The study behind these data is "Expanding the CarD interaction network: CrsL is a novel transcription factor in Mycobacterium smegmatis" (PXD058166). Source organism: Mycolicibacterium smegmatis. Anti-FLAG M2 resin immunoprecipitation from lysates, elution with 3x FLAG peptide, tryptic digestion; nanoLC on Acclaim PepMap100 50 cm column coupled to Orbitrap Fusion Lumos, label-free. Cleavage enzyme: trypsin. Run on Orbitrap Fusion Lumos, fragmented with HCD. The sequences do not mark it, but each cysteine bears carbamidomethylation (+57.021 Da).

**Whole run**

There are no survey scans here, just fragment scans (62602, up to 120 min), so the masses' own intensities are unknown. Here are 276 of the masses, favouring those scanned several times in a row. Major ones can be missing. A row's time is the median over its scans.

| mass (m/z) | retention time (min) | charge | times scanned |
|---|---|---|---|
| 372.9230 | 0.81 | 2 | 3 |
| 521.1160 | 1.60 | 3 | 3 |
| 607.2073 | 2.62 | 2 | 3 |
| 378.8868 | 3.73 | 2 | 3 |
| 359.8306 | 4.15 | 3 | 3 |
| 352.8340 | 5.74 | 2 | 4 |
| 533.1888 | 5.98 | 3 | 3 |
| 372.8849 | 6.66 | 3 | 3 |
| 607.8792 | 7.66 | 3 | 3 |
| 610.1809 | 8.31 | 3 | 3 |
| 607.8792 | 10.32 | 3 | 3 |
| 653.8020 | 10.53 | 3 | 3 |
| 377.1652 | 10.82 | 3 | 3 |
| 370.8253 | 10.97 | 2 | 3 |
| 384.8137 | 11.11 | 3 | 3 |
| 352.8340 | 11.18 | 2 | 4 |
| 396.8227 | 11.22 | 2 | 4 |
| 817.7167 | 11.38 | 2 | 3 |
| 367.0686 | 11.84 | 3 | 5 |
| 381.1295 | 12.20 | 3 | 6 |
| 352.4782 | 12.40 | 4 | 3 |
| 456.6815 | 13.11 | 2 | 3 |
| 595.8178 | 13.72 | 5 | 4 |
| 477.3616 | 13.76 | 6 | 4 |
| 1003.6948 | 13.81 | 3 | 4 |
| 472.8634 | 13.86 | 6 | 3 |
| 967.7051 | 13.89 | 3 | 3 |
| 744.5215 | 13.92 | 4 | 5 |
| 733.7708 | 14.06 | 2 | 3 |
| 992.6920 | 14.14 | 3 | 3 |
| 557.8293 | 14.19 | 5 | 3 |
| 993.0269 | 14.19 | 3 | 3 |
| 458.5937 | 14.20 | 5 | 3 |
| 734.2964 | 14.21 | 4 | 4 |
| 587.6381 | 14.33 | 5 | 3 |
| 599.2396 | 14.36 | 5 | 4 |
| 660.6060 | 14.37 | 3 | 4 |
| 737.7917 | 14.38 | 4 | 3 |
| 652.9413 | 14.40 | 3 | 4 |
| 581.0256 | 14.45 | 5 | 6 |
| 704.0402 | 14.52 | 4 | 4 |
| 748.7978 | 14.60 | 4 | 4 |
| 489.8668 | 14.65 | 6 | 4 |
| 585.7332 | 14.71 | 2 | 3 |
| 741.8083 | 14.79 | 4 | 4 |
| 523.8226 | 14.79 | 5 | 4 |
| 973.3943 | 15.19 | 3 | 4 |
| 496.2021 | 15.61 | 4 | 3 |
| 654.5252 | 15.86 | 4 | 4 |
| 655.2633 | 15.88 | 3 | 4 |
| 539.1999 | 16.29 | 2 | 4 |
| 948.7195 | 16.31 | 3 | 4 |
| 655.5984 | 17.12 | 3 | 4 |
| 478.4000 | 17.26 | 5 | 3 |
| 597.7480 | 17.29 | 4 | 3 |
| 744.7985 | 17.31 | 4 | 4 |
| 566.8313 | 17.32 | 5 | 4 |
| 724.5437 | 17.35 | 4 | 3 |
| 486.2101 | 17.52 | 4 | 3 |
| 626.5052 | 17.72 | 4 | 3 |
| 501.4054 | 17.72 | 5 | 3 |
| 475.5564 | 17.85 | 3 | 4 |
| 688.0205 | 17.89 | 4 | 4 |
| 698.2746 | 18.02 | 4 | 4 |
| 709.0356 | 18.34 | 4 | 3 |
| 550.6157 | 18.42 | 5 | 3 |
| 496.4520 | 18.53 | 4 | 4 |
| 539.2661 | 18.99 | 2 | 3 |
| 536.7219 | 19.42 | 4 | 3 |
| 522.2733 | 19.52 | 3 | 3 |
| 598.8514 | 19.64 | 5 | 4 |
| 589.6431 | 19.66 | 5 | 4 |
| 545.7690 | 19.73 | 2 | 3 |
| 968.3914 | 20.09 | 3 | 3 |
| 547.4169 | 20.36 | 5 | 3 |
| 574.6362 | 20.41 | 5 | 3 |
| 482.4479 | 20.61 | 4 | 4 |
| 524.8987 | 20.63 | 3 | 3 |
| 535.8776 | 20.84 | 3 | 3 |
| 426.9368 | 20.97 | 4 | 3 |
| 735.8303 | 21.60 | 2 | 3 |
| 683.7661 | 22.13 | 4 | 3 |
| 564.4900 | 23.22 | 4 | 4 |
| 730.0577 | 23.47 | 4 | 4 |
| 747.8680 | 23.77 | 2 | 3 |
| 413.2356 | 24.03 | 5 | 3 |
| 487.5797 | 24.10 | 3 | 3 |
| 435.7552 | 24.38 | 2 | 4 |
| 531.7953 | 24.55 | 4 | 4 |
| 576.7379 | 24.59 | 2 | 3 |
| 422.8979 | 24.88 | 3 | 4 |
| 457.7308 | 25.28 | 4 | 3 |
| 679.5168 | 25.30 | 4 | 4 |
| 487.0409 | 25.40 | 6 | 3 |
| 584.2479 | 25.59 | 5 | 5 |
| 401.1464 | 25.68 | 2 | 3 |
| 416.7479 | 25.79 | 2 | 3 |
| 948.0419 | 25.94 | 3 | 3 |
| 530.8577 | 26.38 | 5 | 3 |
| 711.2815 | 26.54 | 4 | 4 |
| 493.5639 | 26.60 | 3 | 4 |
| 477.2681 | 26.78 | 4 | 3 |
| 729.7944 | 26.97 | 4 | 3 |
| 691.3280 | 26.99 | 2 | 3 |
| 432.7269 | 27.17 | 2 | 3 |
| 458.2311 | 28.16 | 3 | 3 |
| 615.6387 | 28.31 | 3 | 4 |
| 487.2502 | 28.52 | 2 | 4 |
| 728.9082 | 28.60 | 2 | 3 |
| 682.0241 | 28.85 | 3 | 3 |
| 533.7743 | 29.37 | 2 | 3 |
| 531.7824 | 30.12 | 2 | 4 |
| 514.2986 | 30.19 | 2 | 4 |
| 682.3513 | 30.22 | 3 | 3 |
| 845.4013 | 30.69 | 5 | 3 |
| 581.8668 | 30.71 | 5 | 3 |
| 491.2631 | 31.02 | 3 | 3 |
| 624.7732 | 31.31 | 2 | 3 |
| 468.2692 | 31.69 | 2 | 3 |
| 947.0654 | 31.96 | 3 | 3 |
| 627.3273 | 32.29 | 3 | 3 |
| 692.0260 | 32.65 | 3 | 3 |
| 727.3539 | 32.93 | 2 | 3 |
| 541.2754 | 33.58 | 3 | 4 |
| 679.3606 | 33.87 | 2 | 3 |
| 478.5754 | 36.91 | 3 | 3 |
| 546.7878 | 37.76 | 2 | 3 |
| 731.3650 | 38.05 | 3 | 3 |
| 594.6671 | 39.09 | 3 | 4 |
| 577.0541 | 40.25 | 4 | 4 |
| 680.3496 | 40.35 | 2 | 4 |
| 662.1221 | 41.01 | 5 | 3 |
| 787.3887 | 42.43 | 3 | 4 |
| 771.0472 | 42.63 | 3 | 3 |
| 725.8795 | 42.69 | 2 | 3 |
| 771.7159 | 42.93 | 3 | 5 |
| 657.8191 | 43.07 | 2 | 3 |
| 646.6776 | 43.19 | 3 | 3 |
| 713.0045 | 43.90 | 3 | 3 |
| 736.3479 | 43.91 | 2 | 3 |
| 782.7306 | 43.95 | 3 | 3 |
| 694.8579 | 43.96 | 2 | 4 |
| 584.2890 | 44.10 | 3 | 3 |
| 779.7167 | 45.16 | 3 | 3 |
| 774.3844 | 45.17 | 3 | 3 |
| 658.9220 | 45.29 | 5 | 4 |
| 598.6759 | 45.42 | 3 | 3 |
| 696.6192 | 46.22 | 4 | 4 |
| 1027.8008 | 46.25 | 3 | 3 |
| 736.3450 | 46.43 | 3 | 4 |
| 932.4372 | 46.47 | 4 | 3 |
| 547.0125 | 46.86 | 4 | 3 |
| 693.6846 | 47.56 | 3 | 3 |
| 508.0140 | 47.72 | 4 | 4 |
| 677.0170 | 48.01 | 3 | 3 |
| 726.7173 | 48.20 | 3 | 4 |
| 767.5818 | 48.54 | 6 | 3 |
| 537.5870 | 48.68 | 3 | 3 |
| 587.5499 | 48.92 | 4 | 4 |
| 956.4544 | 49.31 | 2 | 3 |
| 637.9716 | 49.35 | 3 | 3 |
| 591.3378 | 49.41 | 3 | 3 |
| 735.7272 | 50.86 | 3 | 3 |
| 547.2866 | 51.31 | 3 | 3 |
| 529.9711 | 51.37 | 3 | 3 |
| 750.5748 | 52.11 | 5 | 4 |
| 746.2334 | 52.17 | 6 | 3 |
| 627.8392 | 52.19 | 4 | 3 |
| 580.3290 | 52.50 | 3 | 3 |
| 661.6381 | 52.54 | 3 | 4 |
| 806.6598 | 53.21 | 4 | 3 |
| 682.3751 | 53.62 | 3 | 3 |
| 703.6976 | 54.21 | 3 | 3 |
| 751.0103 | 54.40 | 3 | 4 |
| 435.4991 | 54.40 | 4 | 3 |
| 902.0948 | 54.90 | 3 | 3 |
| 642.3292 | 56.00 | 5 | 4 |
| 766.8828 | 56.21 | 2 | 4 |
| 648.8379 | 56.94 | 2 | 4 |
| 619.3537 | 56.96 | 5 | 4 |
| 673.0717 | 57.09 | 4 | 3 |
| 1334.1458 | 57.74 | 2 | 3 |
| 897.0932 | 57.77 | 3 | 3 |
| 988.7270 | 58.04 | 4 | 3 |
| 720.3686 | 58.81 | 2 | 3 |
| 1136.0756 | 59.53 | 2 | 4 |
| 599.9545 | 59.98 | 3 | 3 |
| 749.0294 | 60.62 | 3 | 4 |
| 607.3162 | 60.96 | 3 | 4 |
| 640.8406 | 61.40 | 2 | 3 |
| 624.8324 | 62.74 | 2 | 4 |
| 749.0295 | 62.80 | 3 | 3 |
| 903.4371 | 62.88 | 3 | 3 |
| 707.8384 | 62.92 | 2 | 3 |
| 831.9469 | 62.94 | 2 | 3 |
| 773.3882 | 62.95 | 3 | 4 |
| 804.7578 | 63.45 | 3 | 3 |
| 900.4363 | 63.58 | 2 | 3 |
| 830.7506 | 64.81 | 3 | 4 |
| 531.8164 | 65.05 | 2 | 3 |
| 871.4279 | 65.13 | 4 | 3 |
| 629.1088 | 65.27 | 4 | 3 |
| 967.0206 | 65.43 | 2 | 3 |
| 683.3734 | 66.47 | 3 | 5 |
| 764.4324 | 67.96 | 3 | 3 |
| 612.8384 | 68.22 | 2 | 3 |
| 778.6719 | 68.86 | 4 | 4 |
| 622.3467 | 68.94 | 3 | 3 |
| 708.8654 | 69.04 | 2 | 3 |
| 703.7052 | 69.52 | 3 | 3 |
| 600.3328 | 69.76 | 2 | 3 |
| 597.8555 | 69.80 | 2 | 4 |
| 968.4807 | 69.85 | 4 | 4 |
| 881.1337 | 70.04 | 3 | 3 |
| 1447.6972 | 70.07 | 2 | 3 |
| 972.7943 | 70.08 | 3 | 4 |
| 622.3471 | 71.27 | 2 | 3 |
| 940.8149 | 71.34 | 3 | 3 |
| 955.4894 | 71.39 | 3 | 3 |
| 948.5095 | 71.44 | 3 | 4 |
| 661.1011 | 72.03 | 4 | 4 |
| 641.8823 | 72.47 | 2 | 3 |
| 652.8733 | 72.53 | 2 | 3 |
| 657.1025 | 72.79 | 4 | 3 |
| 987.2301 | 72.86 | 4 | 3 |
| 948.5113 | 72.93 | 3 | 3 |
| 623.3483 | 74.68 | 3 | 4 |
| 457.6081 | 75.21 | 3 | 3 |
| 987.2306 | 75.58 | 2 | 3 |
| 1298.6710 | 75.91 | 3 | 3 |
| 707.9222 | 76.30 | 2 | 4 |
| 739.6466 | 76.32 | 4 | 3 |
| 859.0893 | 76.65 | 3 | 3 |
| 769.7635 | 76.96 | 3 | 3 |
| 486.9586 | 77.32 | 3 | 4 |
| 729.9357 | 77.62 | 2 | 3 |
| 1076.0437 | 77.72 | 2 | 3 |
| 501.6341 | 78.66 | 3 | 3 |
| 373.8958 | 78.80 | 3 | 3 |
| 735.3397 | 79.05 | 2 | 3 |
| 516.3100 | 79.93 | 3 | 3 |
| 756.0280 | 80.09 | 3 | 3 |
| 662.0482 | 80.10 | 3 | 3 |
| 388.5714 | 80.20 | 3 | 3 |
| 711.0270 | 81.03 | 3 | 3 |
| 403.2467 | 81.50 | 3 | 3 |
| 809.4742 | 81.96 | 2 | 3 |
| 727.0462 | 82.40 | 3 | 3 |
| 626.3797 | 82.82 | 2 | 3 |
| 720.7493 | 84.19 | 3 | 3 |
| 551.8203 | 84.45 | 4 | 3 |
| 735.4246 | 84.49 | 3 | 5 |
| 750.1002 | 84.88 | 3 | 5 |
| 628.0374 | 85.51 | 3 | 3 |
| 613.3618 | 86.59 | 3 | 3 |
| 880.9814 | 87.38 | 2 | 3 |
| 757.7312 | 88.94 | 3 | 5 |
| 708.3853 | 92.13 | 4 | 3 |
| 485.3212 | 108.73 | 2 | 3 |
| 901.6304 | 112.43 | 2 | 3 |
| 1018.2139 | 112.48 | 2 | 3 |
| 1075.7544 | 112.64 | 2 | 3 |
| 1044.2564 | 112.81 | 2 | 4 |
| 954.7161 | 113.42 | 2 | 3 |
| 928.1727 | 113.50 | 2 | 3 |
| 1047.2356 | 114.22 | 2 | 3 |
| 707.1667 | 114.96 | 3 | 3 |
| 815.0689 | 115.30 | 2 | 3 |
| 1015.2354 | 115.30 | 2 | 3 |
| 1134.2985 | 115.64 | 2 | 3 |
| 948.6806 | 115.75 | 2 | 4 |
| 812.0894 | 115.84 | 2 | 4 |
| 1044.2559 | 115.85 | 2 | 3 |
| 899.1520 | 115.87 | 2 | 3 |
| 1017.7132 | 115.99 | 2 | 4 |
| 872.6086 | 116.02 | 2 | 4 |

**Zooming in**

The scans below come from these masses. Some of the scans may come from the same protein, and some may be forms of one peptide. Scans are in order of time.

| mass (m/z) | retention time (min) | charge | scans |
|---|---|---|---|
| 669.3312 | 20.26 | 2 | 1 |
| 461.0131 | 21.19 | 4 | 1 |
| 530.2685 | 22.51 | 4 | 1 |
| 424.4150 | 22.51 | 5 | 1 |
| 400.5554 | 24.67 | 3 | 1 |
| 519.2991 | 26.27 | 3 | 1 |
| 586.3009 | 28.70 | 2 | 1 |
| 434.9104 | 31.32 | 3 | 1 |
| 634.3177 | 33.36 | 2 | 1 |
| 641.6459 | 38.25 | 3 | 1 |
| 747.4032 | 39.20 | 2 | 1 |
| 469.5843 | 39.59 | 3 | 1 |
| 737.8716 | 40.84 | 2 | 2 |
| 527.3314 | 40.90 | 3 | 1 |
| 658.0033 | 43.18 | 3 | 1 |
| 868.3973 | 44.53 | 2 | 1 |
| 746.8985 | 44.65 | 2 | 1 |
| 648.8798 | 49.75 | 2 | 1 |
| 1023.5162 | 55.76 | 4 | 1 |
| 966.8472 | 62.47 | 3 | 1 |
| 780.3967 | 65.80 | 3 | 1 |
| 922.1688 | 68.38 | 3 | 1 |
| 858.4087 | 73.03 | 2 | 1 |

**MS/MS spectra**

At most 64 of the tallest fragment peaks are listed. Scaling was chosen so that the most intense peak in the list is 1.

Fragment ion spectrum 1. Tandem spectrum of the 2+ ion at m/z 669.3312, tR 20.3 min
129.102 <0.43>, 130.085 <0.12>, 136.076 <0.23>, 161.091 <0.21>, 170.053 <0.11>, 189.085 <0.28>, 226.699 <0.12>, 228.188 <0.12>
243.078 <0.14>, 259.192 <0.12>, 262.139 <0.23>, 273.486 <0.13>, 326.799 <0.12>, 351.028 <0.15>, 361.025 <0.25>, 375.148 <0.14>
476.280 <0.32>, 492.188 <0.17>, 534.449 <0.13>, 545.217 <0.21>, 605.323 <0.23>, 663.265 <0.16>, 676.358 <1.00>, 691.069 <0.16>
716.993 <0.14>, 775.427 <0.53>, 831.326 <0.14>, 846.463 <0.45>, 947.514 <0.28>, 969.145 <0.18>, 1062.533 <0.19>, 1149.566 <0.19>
Matched peaks:
y4 476.280
y5 +E 605.323
y6 +A 676.358
y7 +V 775.427
y8 +A 846.463
y9 +T 947.514
y10 +D 1062.533
y11 +S 1149.566
b2 +ST 189.085
b5 +SDT 492.188
b6-H2O 545.217
a2 161.091
SDTA internal 375.148
Sequence: STSDTAVAETVTR [confident, 99%]

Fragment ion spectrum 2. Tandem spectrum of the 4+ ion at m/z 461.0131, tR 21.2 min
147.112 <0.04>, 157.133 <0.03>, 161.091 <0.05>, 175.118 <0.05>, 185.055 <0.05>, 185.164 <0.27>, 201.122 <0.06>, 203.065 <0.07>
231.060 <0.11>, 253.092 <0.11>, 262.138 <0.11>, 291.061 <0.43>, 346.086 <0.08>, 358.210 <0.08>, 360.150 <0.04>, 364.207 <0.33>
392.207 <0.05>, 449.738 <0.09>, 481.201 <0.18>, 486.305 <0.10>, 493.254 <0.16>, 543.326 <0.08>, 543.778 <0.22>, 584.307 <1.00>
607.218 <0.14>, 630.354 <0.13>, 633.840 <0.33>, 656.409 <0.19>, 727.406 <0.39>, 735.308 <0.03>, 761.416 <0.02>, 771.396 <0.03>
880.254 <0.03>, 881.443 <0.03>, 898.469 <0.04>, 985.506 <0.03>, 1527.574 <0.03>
Matched peaks:
y1 +R 175.118
y5 630.354
y6 +P 727.406
y6^2 364.207
y8 +GN 898.469
y8^2 449.738
y9 +S 985.506
y9^2 493.254
y10^2 +T 543.778
b5 543.326
b6 +L 656.409
y8-NH3 881.443
y11-H2O^2 584.307
VT internal 201.122
PFL internal 358.210
TSGN internal 360.150
KPFL internal 486.305
Sequence: AVKPFLVTSGNPPTKER [confident, 99%]

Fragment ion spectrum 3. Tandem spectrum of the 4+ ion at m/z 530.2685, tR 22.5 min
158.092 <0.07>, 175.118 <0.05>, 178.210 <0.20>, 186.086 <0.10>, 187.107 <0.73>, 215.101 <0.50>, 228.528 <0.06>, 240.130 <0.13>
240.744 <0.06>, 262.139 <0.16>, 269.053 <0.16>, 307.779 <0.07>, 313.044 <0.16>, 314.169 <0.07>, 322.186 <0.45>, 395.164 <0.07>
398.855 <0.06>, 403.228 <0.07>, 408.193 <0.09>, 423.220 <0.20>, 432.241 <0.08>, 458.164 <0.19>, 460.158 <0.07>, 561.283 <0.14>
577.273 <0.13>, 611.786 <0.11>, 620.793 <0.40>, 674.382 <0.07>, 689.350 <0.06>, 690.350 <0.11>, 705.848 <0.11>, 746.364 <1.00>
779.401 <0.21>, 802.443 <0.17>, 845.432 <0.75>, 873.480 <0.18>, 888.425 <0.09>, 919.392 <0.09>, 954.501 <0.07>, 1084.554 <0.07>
Matched peaks:
y1 +R 175.118
y2 +F 322.186
y8 888.425
y11^2 +GAH 577.273
y12^2 +S 620.793
y14^2 +AV 705.848
b4 395.164
b8 779.401
b18^3 561.283
y1-NH3 158.092
y12-H2O^2 611.786
b7-H2O 690.350
Sequence: GAEHVTIAVSGAHGGHTVDFR [fairly confident, 90%]
Probably co-isolated: DVVGQEGLDK, 2+, precursor 530.27. Ions: b2 215.101, y2 262.139, b3 314.169, y4 432.241, y7 746.364, y8 845.432

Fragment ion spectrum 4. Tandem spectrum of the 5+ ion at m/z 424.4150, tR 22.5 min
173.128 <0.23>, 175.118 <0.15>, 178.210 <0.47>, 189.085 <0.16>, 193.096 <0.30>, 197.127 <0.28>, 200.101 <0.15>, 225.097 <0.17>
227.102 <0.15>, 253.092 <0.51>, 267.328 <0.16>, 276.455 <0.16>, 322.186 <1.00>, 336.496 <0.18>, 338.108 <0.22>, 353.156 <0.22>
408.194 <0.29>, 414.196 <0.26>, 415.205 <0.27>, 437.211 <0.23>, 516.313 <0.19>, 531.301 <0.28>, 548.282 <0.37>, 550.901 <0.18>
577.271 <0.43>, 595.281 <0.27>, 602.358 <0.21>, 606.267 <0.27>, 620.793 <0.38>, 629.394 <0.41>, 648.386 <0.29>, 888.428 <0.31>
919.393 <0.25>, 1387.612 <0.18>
The same neutral mass as scan 3, in a different charge state and at about the same time. Shared peaks include that scan's y1, y2, y8, y11^2 and y12^2.
Matched peaks:
y1 +R 175.118
y2 +F 322.186
y3 +D 437.211
y8 888.428
y11^2 +GAH 577.271
y12^2 +S 620.793
y12^3 414.196
b6 595.281
SGAH internal 353.156
Sequence: GAEHVTIAVSGAHGGHTVDFR [fairly confident, 90%]

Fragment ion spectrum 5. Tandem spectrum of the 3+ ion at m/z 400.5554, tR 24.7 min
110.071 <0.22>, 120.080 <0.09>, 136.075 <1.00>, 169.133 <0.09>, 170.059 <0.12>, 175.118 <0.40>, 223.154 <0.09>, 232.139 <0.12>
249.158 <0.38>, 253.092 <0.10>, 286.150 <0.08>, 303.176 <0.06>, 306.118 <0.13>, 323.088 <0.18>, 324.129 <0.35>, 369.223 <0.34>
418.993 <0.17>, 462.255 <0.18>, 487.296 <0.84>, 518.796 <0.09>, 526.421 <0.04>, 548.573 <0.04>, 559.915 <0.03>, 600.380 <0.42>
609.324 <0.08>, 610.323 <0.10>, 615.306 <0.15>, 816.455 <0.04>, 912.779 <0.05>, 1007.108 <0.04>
Matched peaks:
y1 +R 175.118
y2 +Q 303.176
y4 +AI 487.296
y5 +I 600.380
y6^2 +H 369.223
y8^2 +AD 462.255
y9^2 +I 518.796
y2-NH3 286.150
a2 249.158
DH internal 253.092
ADH internal 324.129
imm(H) 110.071
imm(Y) 136.075
Sequence: YIADHIAIQR [confident, 99%]

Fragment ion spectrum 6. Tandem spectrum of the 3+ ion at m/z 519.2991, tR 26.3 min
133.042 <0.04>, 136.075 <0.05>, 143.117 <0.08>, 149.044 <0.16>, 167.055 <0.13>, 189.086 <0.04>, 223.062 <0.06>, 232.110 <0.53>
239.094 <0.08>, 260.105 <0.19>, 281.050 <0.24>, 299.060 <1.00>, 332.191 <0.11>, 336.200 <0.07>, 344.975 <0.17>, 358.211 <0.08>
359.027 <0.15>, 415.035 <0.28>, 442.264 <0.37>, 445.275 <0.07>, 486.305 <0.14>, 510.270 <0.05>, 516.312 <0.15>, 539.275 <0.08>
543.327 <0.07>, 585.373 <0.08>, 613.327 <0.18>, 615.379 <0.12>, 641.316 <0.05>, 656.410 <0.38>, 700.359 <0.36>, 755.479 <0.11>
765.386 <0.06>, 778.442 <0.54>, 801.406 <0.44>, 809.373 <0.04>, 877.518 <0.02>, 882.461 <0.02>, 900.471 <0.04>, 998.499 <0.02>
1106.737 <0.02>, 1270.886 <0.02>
Relative to scan 2, the neutral mass is about 285.15 Da lighter. Recurring here: that scan's b5 and b6. Moved by the same mass: scan 2's y6 to 442.264 (y4 here), y8 to 613.327 (y6 here), y9 to 700.359 (y7 here).
Matched peaks:
y4 442.264
y6 +GN 613.327
y7 +S 700.359
y8 +T 801.406
y9 +V 900.471
b5 543.327
b6 +L 656.410
b7 +V 755.479
y5-NH3 539.275
y9-H2O 882.461
a2 143.117
PFL internal 358.211
KPFL internal 486.305
Sequence: AVKPFLVTSGNPPTK [fairly confident, 90%]
Probably co-isolated: CVYVAIGQK, 2+, precursor 519.28. Ions: b2 260.105, y3 332.191, y4 445.275, y5 516.312, y6 615.379, y7 778.442

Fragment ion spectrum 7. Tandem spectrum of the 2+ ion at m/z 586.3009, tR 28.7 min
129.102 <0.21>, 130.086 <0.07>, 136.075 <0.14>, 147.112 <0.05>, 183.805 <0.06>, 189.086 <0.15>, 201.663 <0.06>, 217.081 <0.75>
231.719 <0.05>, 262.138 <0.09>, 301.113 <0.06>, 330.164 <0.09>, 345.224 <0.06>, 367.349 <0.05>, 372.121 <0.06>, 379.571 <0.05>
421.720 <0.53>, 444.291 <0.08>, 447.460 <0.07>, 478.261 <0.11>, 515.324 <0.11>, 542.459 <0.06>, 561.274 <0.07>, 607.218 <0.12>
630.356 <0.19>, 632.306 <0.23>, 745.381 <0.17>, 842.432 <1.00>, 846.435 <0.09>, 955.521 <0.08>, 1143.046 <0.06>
Matched peaks:
y3 +AVR 345.224
y4 +V 444.291
y5 +A 515.324
y6 +D 630.356
y7 +D 745.381
y8 +P 842.432
y8^2 421.720
y9 +I 955.521
y9^2 478.261
b2 +SE 217.081
b3 +I 330.164
a2 189.086
Sequence: SEIPDDAVAVR [confident, 99%]
Probably co-isolated: ANDPTENVATIANNGTR, 3+, precursor 586.62. Ions: b3 301.113, y5 561.274, y6 632.306, y8 846.435

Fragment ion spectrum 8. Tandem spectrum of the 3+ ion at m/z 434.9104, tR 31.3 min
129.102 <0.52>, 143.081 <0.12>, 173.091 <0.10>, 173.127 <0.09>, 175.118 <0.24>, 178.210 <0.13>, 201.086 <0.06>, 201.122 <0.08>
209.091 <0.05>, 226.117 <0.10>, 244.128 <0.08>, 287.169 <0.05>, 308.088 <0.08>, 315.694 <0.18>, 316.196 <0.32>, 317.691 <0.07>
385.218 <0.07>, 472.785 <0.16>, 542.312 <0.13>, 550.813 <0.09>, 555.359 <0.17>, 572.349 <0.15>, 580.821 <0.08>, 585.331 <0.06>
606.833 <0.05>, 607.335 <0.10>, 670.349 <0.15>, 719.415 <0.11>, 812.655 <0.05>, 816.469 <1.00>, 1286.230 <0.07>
Matched peaks:
y1 +R 175.118
y5 572.349
y6 +F 719.415
y7 +P 816.469
y8^2 +K 472.785
y10^2 +TD 580.821
b2 +AA 143.081
b3 +T 244.128
y3-NH3 385.218
y11-H2O^2 607.335
b3-H2O 226.117
AT internal 173.091
Sequence: AATDKPFGINIR [confident, 99%]

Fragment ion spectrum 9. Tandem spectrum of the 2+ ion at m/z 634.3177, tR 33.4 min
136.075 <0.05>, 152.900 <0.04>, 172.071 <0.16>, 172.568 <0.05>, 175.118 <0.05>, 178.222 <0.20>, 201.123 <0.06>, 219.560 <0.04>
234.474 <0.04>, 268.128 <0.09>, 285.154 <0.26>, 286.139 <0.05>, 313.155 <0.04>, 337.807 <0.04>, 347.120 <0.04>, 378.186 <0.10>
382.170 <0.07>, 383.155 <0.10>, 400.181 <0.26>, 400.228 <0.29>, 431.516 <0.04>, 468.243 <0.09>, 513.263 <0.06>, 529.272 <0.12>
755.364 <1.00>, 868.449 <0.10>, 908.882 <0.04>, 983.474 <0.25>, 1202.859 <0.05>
Matched peaks:
y1 +R 175.118
y4 +PGA 400.228
y5 +E 529.272
y7 +PE 755.364
y7^2 378.186
y8 +L 868.449
y9 +D 983.474
b2 +NG 172.071
b3 +L 285.154
b4 +D 400.181
b5 +L 513.263
b3-NH3 268.128
b4-H2O 382.170
b4-NH3 383.155
GLD internal 286.139
Sequence: NGLDLPEEPGAR [confident, 99%]

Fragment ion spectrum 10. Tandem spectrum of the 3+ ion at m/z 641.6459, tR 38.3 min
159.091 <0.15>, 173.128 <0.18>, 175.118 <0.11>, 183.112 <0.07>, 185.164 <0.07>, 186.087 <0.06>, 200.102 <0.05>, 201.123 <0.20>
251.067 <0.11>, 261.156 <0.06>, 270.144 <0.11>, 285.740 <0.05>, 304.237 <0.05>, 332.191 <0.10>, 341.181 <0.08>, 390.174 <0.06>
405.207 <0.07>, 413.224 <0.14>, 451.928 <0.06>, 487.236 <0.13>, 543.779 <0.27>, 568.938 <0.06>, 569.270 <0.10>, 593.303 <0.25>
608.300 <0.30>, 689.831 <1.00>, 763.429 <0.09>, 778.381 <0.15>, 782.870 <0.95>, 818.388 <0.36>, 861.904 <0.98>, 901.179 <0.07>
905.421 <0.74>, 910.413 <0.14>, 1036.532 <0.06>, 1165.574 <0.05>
Matched peaks:
y1 +R 175.118
y3 +TE 405.207
y8^2 487.236
y9^2 +L 543.779
y10^2 +E 608.300
y11^2 +Y 689.831
y12^2 +W 782.870
y13^2 +A 818.388
y14^2 +S 861.904
y15^2 +S 905.421
b2 +LS 201.123
b2-H2O 183.112
b3-H2O 270.144
b4-H2O 341.181
a2 173.128
PARDE internal 569.270
imm(W) 159.091
Sequence: LSSAWYELPARDETER [confident, 99%]

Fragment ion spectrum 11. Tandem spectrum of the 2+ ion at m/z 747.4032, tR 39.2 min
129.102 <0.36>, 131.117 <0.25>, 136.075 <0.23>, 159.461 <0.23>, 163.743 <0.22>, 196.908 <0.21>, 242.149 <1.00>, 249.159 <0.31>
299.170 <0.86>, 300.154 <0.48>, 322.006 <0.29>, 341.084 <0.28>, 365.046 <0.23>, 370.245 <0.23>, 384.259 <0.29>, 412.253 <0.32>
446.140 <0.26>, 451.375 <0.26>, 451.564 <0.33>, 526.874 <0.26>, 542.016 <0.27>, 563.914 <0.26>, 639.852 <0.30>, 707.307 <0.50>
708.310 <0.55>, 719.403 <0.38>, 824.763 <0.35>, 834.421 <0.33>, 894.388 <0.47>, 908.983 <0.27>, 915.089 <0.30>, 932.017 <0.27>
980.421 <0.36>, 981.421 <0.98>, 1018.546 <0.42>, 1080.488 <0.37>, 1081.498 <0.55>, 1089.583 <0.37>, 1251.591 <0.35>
Matched peaks:
y7 719.403
y8 +D 834.421
y10 +AL 1018.546
y11 +A 1089.583
a2 249.159
imm(Y) 136.075
Sequence: YLQAALDGTVVSTR [fairly confident, 90%]

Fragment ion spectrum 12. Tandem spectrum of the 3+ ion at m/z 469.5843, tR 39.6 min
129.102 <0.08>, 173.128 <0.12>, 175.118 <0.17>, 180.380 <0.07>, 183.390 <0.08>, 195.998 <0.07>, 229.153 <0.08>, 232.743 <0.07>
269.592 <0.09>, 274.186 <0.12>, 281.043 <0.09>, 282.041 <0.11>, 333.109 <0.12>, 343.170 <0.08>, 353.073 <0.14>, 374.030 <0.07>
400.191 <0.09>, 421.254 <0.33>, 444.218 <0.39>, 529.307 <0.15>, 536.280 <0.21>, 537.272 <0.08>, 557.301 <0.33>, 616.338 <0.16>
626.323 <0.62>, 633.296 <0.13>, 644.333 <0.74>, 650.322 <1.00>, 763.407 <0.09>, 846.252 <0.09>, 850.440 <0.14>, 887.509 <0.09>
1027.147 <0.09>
Matched peaks:
y1 +R 175.118
y2 +V 274.186
y3 +F 421.254
y4 +D 536.280
y5 +N 650.322
y6 +I 763.407
y7 +S 850.440
b3 +RGE 343.170
b4 +T 444.218
b5 +L 557.301
b6 +S 644.333
y5-NH3 633.296
b6-H2O 626.323
a5 529.307
a6 616.338
Sequence: RGETLSINDFVR [confident, 99%]

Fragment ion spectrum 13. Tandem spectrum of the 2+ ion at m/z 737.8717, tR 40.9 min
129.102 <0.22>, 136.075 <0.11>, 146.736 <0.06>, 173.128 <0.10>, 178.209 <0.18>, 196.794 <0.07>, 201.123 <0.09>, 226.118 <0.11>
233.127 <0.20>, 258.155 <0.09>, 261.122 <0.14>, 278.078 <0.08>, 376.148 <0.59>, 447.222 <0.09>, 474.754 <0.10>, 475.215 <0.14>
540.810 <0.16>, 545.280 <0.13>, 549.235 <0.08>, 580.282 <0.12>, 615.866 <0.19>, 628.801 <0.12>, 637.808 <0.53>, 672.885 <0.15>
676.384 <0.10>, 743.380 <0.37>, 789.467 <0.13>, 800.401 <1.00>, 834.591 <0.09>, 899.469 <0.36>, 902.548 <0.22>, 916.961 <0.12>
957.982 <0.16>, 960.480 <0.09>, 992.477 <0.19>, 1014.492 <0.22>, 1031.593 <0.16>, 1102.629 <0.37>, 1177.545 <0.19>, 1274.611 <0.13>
Matched peaks:
y4 545.280
y6 +PT 743.380
y7 +G 800.401
y8 +V 899.469
y9 +D 1014.492
y11 +PY 1274.611
y11^2 637.808
b2 +VT 201.123
y10-H2O^2 580.282
y11-H2O^2 628.801
a2 173.128
PY-CO internal 233.127
PY internal 261.122
PYD internal 376.148
PYDV internal 475.215
imm(Y) 136.075
Sequence: VTPYDVGPTPSWR [confident, 99%]
Probably co-isolated: MNKAELIDVLTTK, 2+, precursor 738.41. Ions: y6 676.384, y7 789.467, y8 902.548, y9 1031.593, y10 1102.629

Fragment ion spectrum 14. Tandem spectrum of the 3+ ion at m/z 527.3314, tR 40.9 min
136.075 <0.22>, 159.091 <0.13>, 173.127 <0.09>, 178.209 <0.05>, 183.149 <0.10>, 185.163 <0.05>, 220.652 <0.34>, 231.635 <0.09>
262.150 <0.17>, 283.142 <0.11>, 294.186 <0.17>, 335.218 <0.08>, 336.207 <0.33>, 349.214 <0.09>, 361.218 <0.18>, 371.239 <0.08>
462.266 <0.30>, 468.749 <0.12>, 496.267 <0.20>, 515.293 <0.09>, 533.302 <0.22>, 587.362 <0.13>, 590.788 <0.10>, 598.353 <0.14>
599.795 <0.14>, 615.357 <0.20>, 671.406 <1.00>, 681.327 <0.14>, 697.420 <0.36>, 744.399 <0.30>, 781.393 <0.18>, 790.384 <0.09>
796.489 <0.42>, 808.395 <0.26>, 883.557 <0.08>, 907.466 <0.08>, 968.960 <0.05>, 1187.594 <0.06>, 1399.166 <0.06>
Matched peaks:
y7 671.406
y7^2 336.207
y9 +VI 883.557
b6 598.353
b7 +V 697.420
b7^2 349.214
b8 +V 796.489
Sequence: LKEAGVVVIPSVGLAK [fairly confident, 90%]
Probably co-isolated: IRTPFEYFDKGSMATVSR, 4+, precursor 527.02. Ions: y2 262.150, y3 361.218, b3 371.239, y4 462.266, y5 533.302, b5 615.357, b6 744.399, y8 808.395, b7 907.466

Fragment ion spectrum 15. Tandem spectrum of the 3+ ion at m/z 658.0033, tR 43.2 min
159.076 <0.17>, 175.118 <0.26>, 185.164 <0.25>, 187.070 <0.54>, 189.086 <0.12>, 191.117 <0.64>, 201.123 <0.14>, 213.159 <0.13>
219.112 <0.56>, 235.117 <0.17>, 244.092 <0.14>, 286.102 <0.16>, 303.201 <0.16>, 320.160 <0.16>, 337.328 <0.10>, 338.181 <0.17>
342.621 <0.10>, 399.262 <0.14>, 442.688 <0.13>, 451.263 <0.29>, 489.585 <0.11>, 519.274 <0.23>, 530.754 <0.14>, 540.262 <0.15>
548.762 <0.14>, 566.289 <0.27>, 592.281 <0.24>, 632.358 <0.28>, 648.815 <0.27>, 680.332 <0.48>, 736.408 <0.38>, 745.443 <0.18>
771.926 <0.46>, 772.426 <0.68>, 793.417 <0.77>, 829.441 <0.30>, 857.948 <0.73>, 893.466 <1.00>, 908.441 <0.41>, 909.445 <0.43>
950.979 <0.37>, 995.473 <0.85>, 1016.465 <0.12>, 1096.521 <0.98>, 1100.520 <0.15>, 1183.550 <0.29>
Matched peaks:
y3 +GVK 303.201
y5 +SE 519.274
y6 +I 632.358
y7 +L 745.443
y13^2 736.408
y14^2 +A 771.926
y15^2 +D 829.441
y16^2 +G 857.948
y17^2 +A 893.466
y18^2 +D 950.979
b2 +AD 187.070
a2 159.076
DAG internal 244.092
y14^2 13C 772.426
Sequence: ADAGDANERVDLLISEGVK [confident, 99%]
Probably co-isolated: FATSDLNDLYR, 2+, precursor 657.82. Ions: y1 175.118, b2 219.112, b3 320.160, y2 338.181, y3 451.263, y4 566.289, y5 680.332, y6 793.417, y7 908.441, y8 995.473, y9 1096.521

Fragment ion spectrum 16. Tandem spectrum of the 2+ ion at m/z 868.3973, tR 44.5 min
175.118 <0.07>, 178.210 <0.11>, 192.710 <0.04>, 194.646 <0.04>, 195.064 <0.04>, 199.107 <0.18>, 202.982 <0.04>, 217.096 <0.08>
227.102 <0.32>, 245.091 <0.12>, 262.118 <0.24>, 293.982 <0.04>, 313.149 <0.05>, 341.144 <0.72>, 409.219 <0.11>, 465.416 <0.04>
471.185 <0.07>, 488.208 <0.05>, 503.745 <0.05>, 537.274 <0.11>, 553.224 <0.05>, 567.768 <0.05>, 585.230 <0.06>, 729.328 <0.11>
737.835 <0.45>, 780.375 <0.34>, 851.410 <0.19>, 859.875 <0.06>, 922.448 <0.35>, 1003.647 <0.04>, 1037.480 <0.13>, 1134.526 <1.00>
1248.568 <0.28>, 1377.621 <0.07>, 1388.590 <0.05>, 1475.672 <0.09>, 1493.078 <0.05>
Matched peaks:
y1 +R 175.118
y3 +SF 409.219
y4 +Q 537.274
y6 +GW 780.375
y7 +A 851.410
y8 +A 922.448
y9 +D 1037.480
y10 +P 1134.526
y10^2 567.768
y11 +N 1248.568
y12 +E 1377.621
y13^2 +P 737.835
b2 +FN 262.118
b4 +PE 488.208
y13-NH3^2 729.328
b2-NH3 245.091
b4-NH3 471.185
b5-NH3 585.230
precursor-NH3^2 859.875
PE-CO internal 199.107
PE internal 227.102
NPE internal 341.144
PENPD internal 553.224
Sequence: FNPENPDAAGWQSFR [confident, 99%]

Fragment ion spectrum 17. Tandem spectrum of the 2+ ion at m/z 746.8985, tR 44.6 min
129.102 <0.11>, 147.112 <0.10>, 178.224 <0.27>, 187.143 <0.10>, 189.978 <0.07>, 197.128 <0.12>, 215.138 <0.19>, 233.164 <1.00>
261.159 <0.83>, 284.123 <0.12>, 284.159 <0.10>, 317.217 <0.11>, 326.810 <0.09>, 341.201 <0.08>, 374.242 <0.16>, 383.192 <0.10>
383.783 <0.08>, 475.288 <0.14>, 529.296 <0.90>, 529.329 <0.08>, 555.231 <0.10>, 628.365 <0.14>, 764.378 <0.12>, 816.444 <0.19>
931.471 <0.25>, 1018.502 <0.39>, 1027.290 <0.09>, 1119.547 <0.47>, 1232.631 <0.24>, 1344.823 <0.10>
Matched peaks:
y1 +K 147.112
y3 +AV 317.217
y5 +PD 529.296
y6 +V 628.365
y8 +ST 816.444
y9 +D 931.471
y10 +S 1018.502
y11 +T 1119.547
y12 +L 1232.631
b2 +FL 261.159
b3 +L 374.242
b4 +T 475.288
b7 +SDS 764.378
y1-H2O 129.102
a2 233.164
LT-CO internal 187.143
VP internal 197.128
LT internal 215.138
PDA internal 284.123
VPDA internal 383.192
Sequence: FLLTSDSTVPDAVK [confident, 99%]

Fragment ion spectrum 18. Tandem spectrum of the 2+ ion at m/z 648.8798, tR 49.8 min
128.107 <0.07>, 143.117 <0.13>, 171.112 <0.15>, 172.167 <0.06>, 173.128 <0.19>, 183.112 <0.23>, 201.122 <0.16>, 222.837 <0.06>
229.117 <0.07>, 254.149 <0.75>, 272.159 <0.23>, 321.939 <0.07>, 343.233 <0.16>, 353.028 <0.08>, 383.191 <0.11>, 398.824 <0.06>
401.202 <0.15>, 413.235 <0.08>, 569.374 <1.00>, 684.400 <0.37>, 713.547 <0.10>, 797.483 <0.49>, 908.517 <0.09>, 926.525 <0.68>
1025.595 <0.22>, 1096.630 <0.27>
Matched peaks:
y5 569.374
y6 +D 684.400
y7 +I 797.483
y8 +E 926.525
y9 +V 1025.595
y10 +A 1096.630
b2 +VT 201.122
b3 +A 272.159
y8-H2O 908.517
b2-H2O 183.112
b3-H2O 254.149
a2 173.128
AV-CO internal 143.117
AV internal 171.112
VE internal 229.117
TAVE internal 401.202
AVEI internal 413.235
Sequence: VTAVEIDPLLAR [confident, 99%]

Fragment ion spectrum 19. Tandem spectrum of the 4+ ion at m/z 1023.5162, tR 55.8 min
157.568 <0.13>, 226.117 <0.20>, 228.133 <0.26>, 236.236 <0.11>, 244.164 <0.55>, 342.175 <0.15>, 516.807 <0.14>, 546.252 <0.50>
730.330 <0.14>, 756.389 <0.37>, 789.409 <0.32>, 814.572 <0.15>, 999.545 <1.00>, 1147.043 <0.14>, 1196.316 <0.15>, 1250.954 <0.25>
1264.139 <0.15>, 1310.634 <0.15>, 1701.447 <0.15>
Matched peaks:
y2 +PK 244.164
y7 789.409
y9 +PL 999.545
b2 +LN 228.133
b3 +N 342.175
PQ internal 226.117
PYGLD internal 546.252
Sequence: LNNPQPGTDYDWNRPIKLDEPGINGSTVPLPYGLDPK [tentative, 60%]

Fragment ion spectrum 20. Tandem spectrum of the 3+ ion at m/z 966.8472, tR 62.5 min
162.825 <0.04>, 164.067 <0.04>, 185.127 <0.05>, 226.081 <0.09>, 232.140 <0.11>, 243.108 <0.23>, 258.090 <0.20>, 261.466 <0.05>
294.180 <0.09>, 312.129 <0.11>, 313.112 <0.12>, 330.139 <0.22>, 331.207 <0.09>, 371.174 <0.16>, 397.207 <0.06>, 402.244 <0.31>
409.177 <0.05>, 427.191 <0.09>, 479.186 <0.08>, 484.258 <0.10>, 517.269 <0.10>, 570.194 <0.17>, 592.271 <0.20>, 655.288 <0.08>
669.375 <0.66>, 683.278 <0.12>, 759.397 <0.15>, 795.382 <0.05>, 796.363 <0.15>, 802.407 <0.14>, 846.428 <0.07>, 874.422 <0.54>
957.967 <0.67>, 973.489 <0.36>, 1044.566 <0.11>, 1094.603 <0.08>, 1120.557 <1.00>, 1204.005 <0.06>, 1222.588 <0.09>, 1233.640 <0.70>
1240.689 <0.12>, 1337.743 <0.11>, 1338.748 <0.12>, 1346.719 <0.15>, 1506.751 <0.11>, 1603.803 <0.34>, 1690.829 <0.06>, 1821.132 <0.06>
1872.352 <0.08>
Matched peaks:
y10 1044.566
y12 +PV 1240.689
y13 +P 1337.743
y13^2 669.375
b4 397.207
b12 1222.588
y13 13C 1338.748
Sequence: (+42.01)-SAPVIDKPEAGDPELPPVPEGAVMVTLK [tentative, 60%]
Probably co-isolated: QNSPCIIFVDEIDAVGR, 2+, precursor 966.98. Ions: y2 232.140, b2 243.108, b3 330.139, y3 331.207, y4 402.244, b4 427.191, y5 517.269, y7 759.397, y8 874.422, y9 973.489, y10 1120.557, y11 1233.640, y12 1346.719, y13 1506.751, y14 1603.803, y15 1690.829

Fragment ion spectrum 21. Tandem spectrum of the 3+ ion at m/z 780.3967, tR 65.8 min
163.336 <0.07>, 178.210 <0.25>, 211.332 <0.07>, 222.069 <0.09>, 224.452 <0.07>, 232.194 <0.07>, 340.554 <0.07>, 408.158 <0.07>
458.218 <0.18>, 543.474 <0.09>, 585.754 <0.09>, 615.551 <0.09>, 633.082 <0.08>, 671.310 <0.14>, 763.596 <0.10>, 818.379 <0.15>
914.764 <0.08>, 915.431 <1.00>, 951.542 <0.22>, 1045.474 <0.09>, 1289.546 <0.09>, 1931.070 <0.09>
Matched peaks:
y5 671.310
y6 +F 818.379
y7 +P 915.431
y7^2 458.218
y10 +NME 1289.546
b9 951.542
Sequence: GLPVEKDLVVNMEPFFDAYR [fairly confident, 90%]

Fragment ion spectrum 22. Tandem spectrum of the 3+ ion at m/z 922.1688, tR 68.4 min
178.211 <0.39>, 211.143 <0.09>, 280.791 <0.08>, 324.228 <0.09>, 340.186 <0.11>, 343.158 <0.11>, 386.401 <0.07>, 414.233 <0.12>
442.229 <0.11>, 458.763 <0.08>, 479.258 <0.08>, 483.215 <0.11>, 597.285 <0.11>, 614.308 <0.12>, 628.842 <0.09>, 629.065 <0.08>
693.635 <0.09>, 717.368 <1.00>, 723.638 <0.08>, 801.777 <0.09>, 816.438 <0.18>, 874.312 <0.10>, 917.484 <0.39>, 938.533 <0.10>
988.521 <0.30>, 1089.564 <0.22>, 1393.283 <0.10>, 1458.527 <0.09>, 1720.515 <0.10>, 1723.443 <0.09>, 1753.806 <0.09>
Matched peaks:
y6 717.368
y7 +V 816.438
y8 +T 917.484
y9 +A 988.521
y10 +T 1089.564
b3 +LDN 343.158
b4 +V 442.229
b6 +TA 614.308
b6-NH3 597.285
a4 414.233
PL internal 211.143
PLI internal 324.228
PLE internal 340.186
Sequence: LDNVTAPLISQAPLELTATVPCSVVR [fairly confident, 90%]

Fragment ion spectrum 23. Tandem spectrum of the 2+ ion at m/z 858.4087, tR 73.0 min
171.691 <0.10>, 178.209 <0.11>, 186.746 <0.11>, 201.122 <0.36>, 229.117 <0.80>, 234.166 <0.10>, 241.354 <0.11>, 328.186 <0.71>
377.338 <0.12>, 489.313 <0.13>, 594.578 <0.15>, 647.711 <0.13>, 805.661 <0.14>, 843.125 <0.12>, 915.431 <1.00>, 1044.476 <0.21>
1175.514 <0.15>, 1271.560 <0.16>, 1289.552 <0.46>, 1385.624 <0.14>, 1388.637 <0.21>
Relative to scan 21, this peptide measures about 623.37 Da lighter. Shared peaks include scan 21's y7 and y10. Moved by the same mass: scan 21's b9 to 328.186 (b3 here).
Matched peaks:
y7 915.431
y8 +E 1044.476
y9 +M 1175.514
y10 +N 1289.552
y11 +V 1388.637
b2 +DL 229.117
b3 +V 328.186
a2 201.122
Sequence: DLVVNMEPFFDAYR [fairly confident, 90%]

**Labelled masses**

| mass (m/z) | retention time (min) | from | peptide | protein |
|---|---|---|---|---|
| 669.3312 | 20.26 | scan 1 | STSDTAVAETVTR | Peptidase M20 domain-containing protein 2 (A0QT17) |
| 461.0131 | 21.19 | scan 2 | AVKPFLVTSGNPPTKER | sdhB |
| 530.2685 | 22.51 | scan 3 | GAEHVTIAVSGAHGGHTVDFR | Flavin-containing monooxygenase FMO (I7FGZ2) |
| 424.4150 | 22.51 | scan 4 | GAEHVTIAVSGAHGGHTVDFR | Flavin-containing monooxygenase FMO (I7FGZ2) |
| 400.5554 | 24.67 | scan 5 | YIADHIAIQR | Flavin-containing monooxygenase FMO (I7FGZ2) |
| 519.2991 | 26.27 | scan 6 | AVKPFLVTSGNPPTK | sdhB |
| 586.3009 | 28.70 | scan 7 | SEIPDDAVAVR | Probable arabinosyltransferase A (A0R614) |
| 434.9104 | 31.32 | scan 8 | AATDKPFGINIR | Oxidoreductase, 2-nitropropane dioxygenase family protein (A0R4Z2) |
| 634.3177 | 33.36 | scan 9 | NGLDLPEEPGAR | Flavin-containing monooxygenase FMO (I7FGZ2) |
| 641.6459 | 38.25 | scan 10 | LSSAWYELPARDETER | Probable arabinosyltransferase A (A0R614) |
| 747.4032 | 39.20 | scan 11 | YLQAALDGTVVSTR | Oxidoreductase, 2-nitropropane dioxygenase family protein (A0R4Z2) |
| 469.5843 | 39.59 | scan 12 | RGETLSINDFVR | ksgA |
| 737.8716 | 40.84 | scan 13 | VTPYDVGPTPSWR | Probable arabinosyltransferase A (A0R614) |
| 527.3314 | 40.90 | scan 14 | LKEAGVVVIPSVGLAK | Oxidoreductase, 2-nitropropane dioxygenase family protein (A0R4Z2) |
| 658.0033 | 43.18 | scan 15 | ADAGDANERVDLLISEGVK | Oxidoreductase, 2-nitropropane dioxygenase family protein (A0R4Z2) |
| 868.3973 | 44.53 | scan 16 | FNPENPDAAGWQSFR | sdhB |
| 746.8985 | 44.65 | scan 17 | FLLTSDSTVPDAVK | Oxidoreductase, 2-nitropropane dioxygenase family protein (A0R4Z2) |
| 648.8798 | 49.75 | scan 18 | VTAVEIDPLLAR | ksgA |
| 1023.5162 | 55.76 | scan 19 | LNNPQPGTDYDWNRPIKLDEPGINGSTVPLPYGLDPK (uncertain) | Probable arabinosyltransferase A (A0R614), if the peptide is right |
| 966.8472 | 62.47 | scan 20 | (+42.01)-SAPVIDKPEAGDPELPPVPEGAVMVTLK (uncertain) | sdhB, if the peptide is right |
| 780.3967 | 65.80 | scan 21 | GLPVEKDLVVNMEPFFDAYR | sdhB |
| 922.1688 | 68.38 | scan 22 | LDNVTAPLISQAPLELTATVPCSVVR | Probable arabinosyltransferase A (A0R614) |
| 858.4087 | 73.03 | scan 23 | DLVVNMEPFFDAYR | sdhB |

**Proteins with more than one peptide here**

- Scans 2, 6, 16, 21 and 23: 5 peptides of succinate dehydrogenase (sdhB, I7G4J1). These scans cover residues 33-47 and 122-158 of its 261 residues. Scan 20 may belong here too.
- Scans 3, 4, 5 and 9: 3 peptides of Flavin-containing monooxygenase FMO (MSMEI_1641, I7FGZ2). These scans cover residues 228-248, 300-311 and 398-407 of its 421 residues.
- Scans 7, 10, 13 and 22: 4 peptides of Probable arabinosyltransferase A (MSMEG_6389, A0R614). These scans cover residues 64-89, 839-854, 902-914 and 921-931 of its 1082 residues. Scan 19 may belong here too.
- Scans 8, 11, 14, 15 and 17: 5 peptides of Oxidoreductase, 2-nitropropane dioxygenase family protein (MSMEG_6004, A0R4Z2). These scans cover residues 63-93, 109-124, 200-213 and 216-229 of its 358 residues.
- Scans 12 and 18: 2 peptides of Ribosomal RNA small subunit methyltransferase A (ksgA, A0R3D9). These scans cover residues 60-71 and 255-266 of its 297 residues.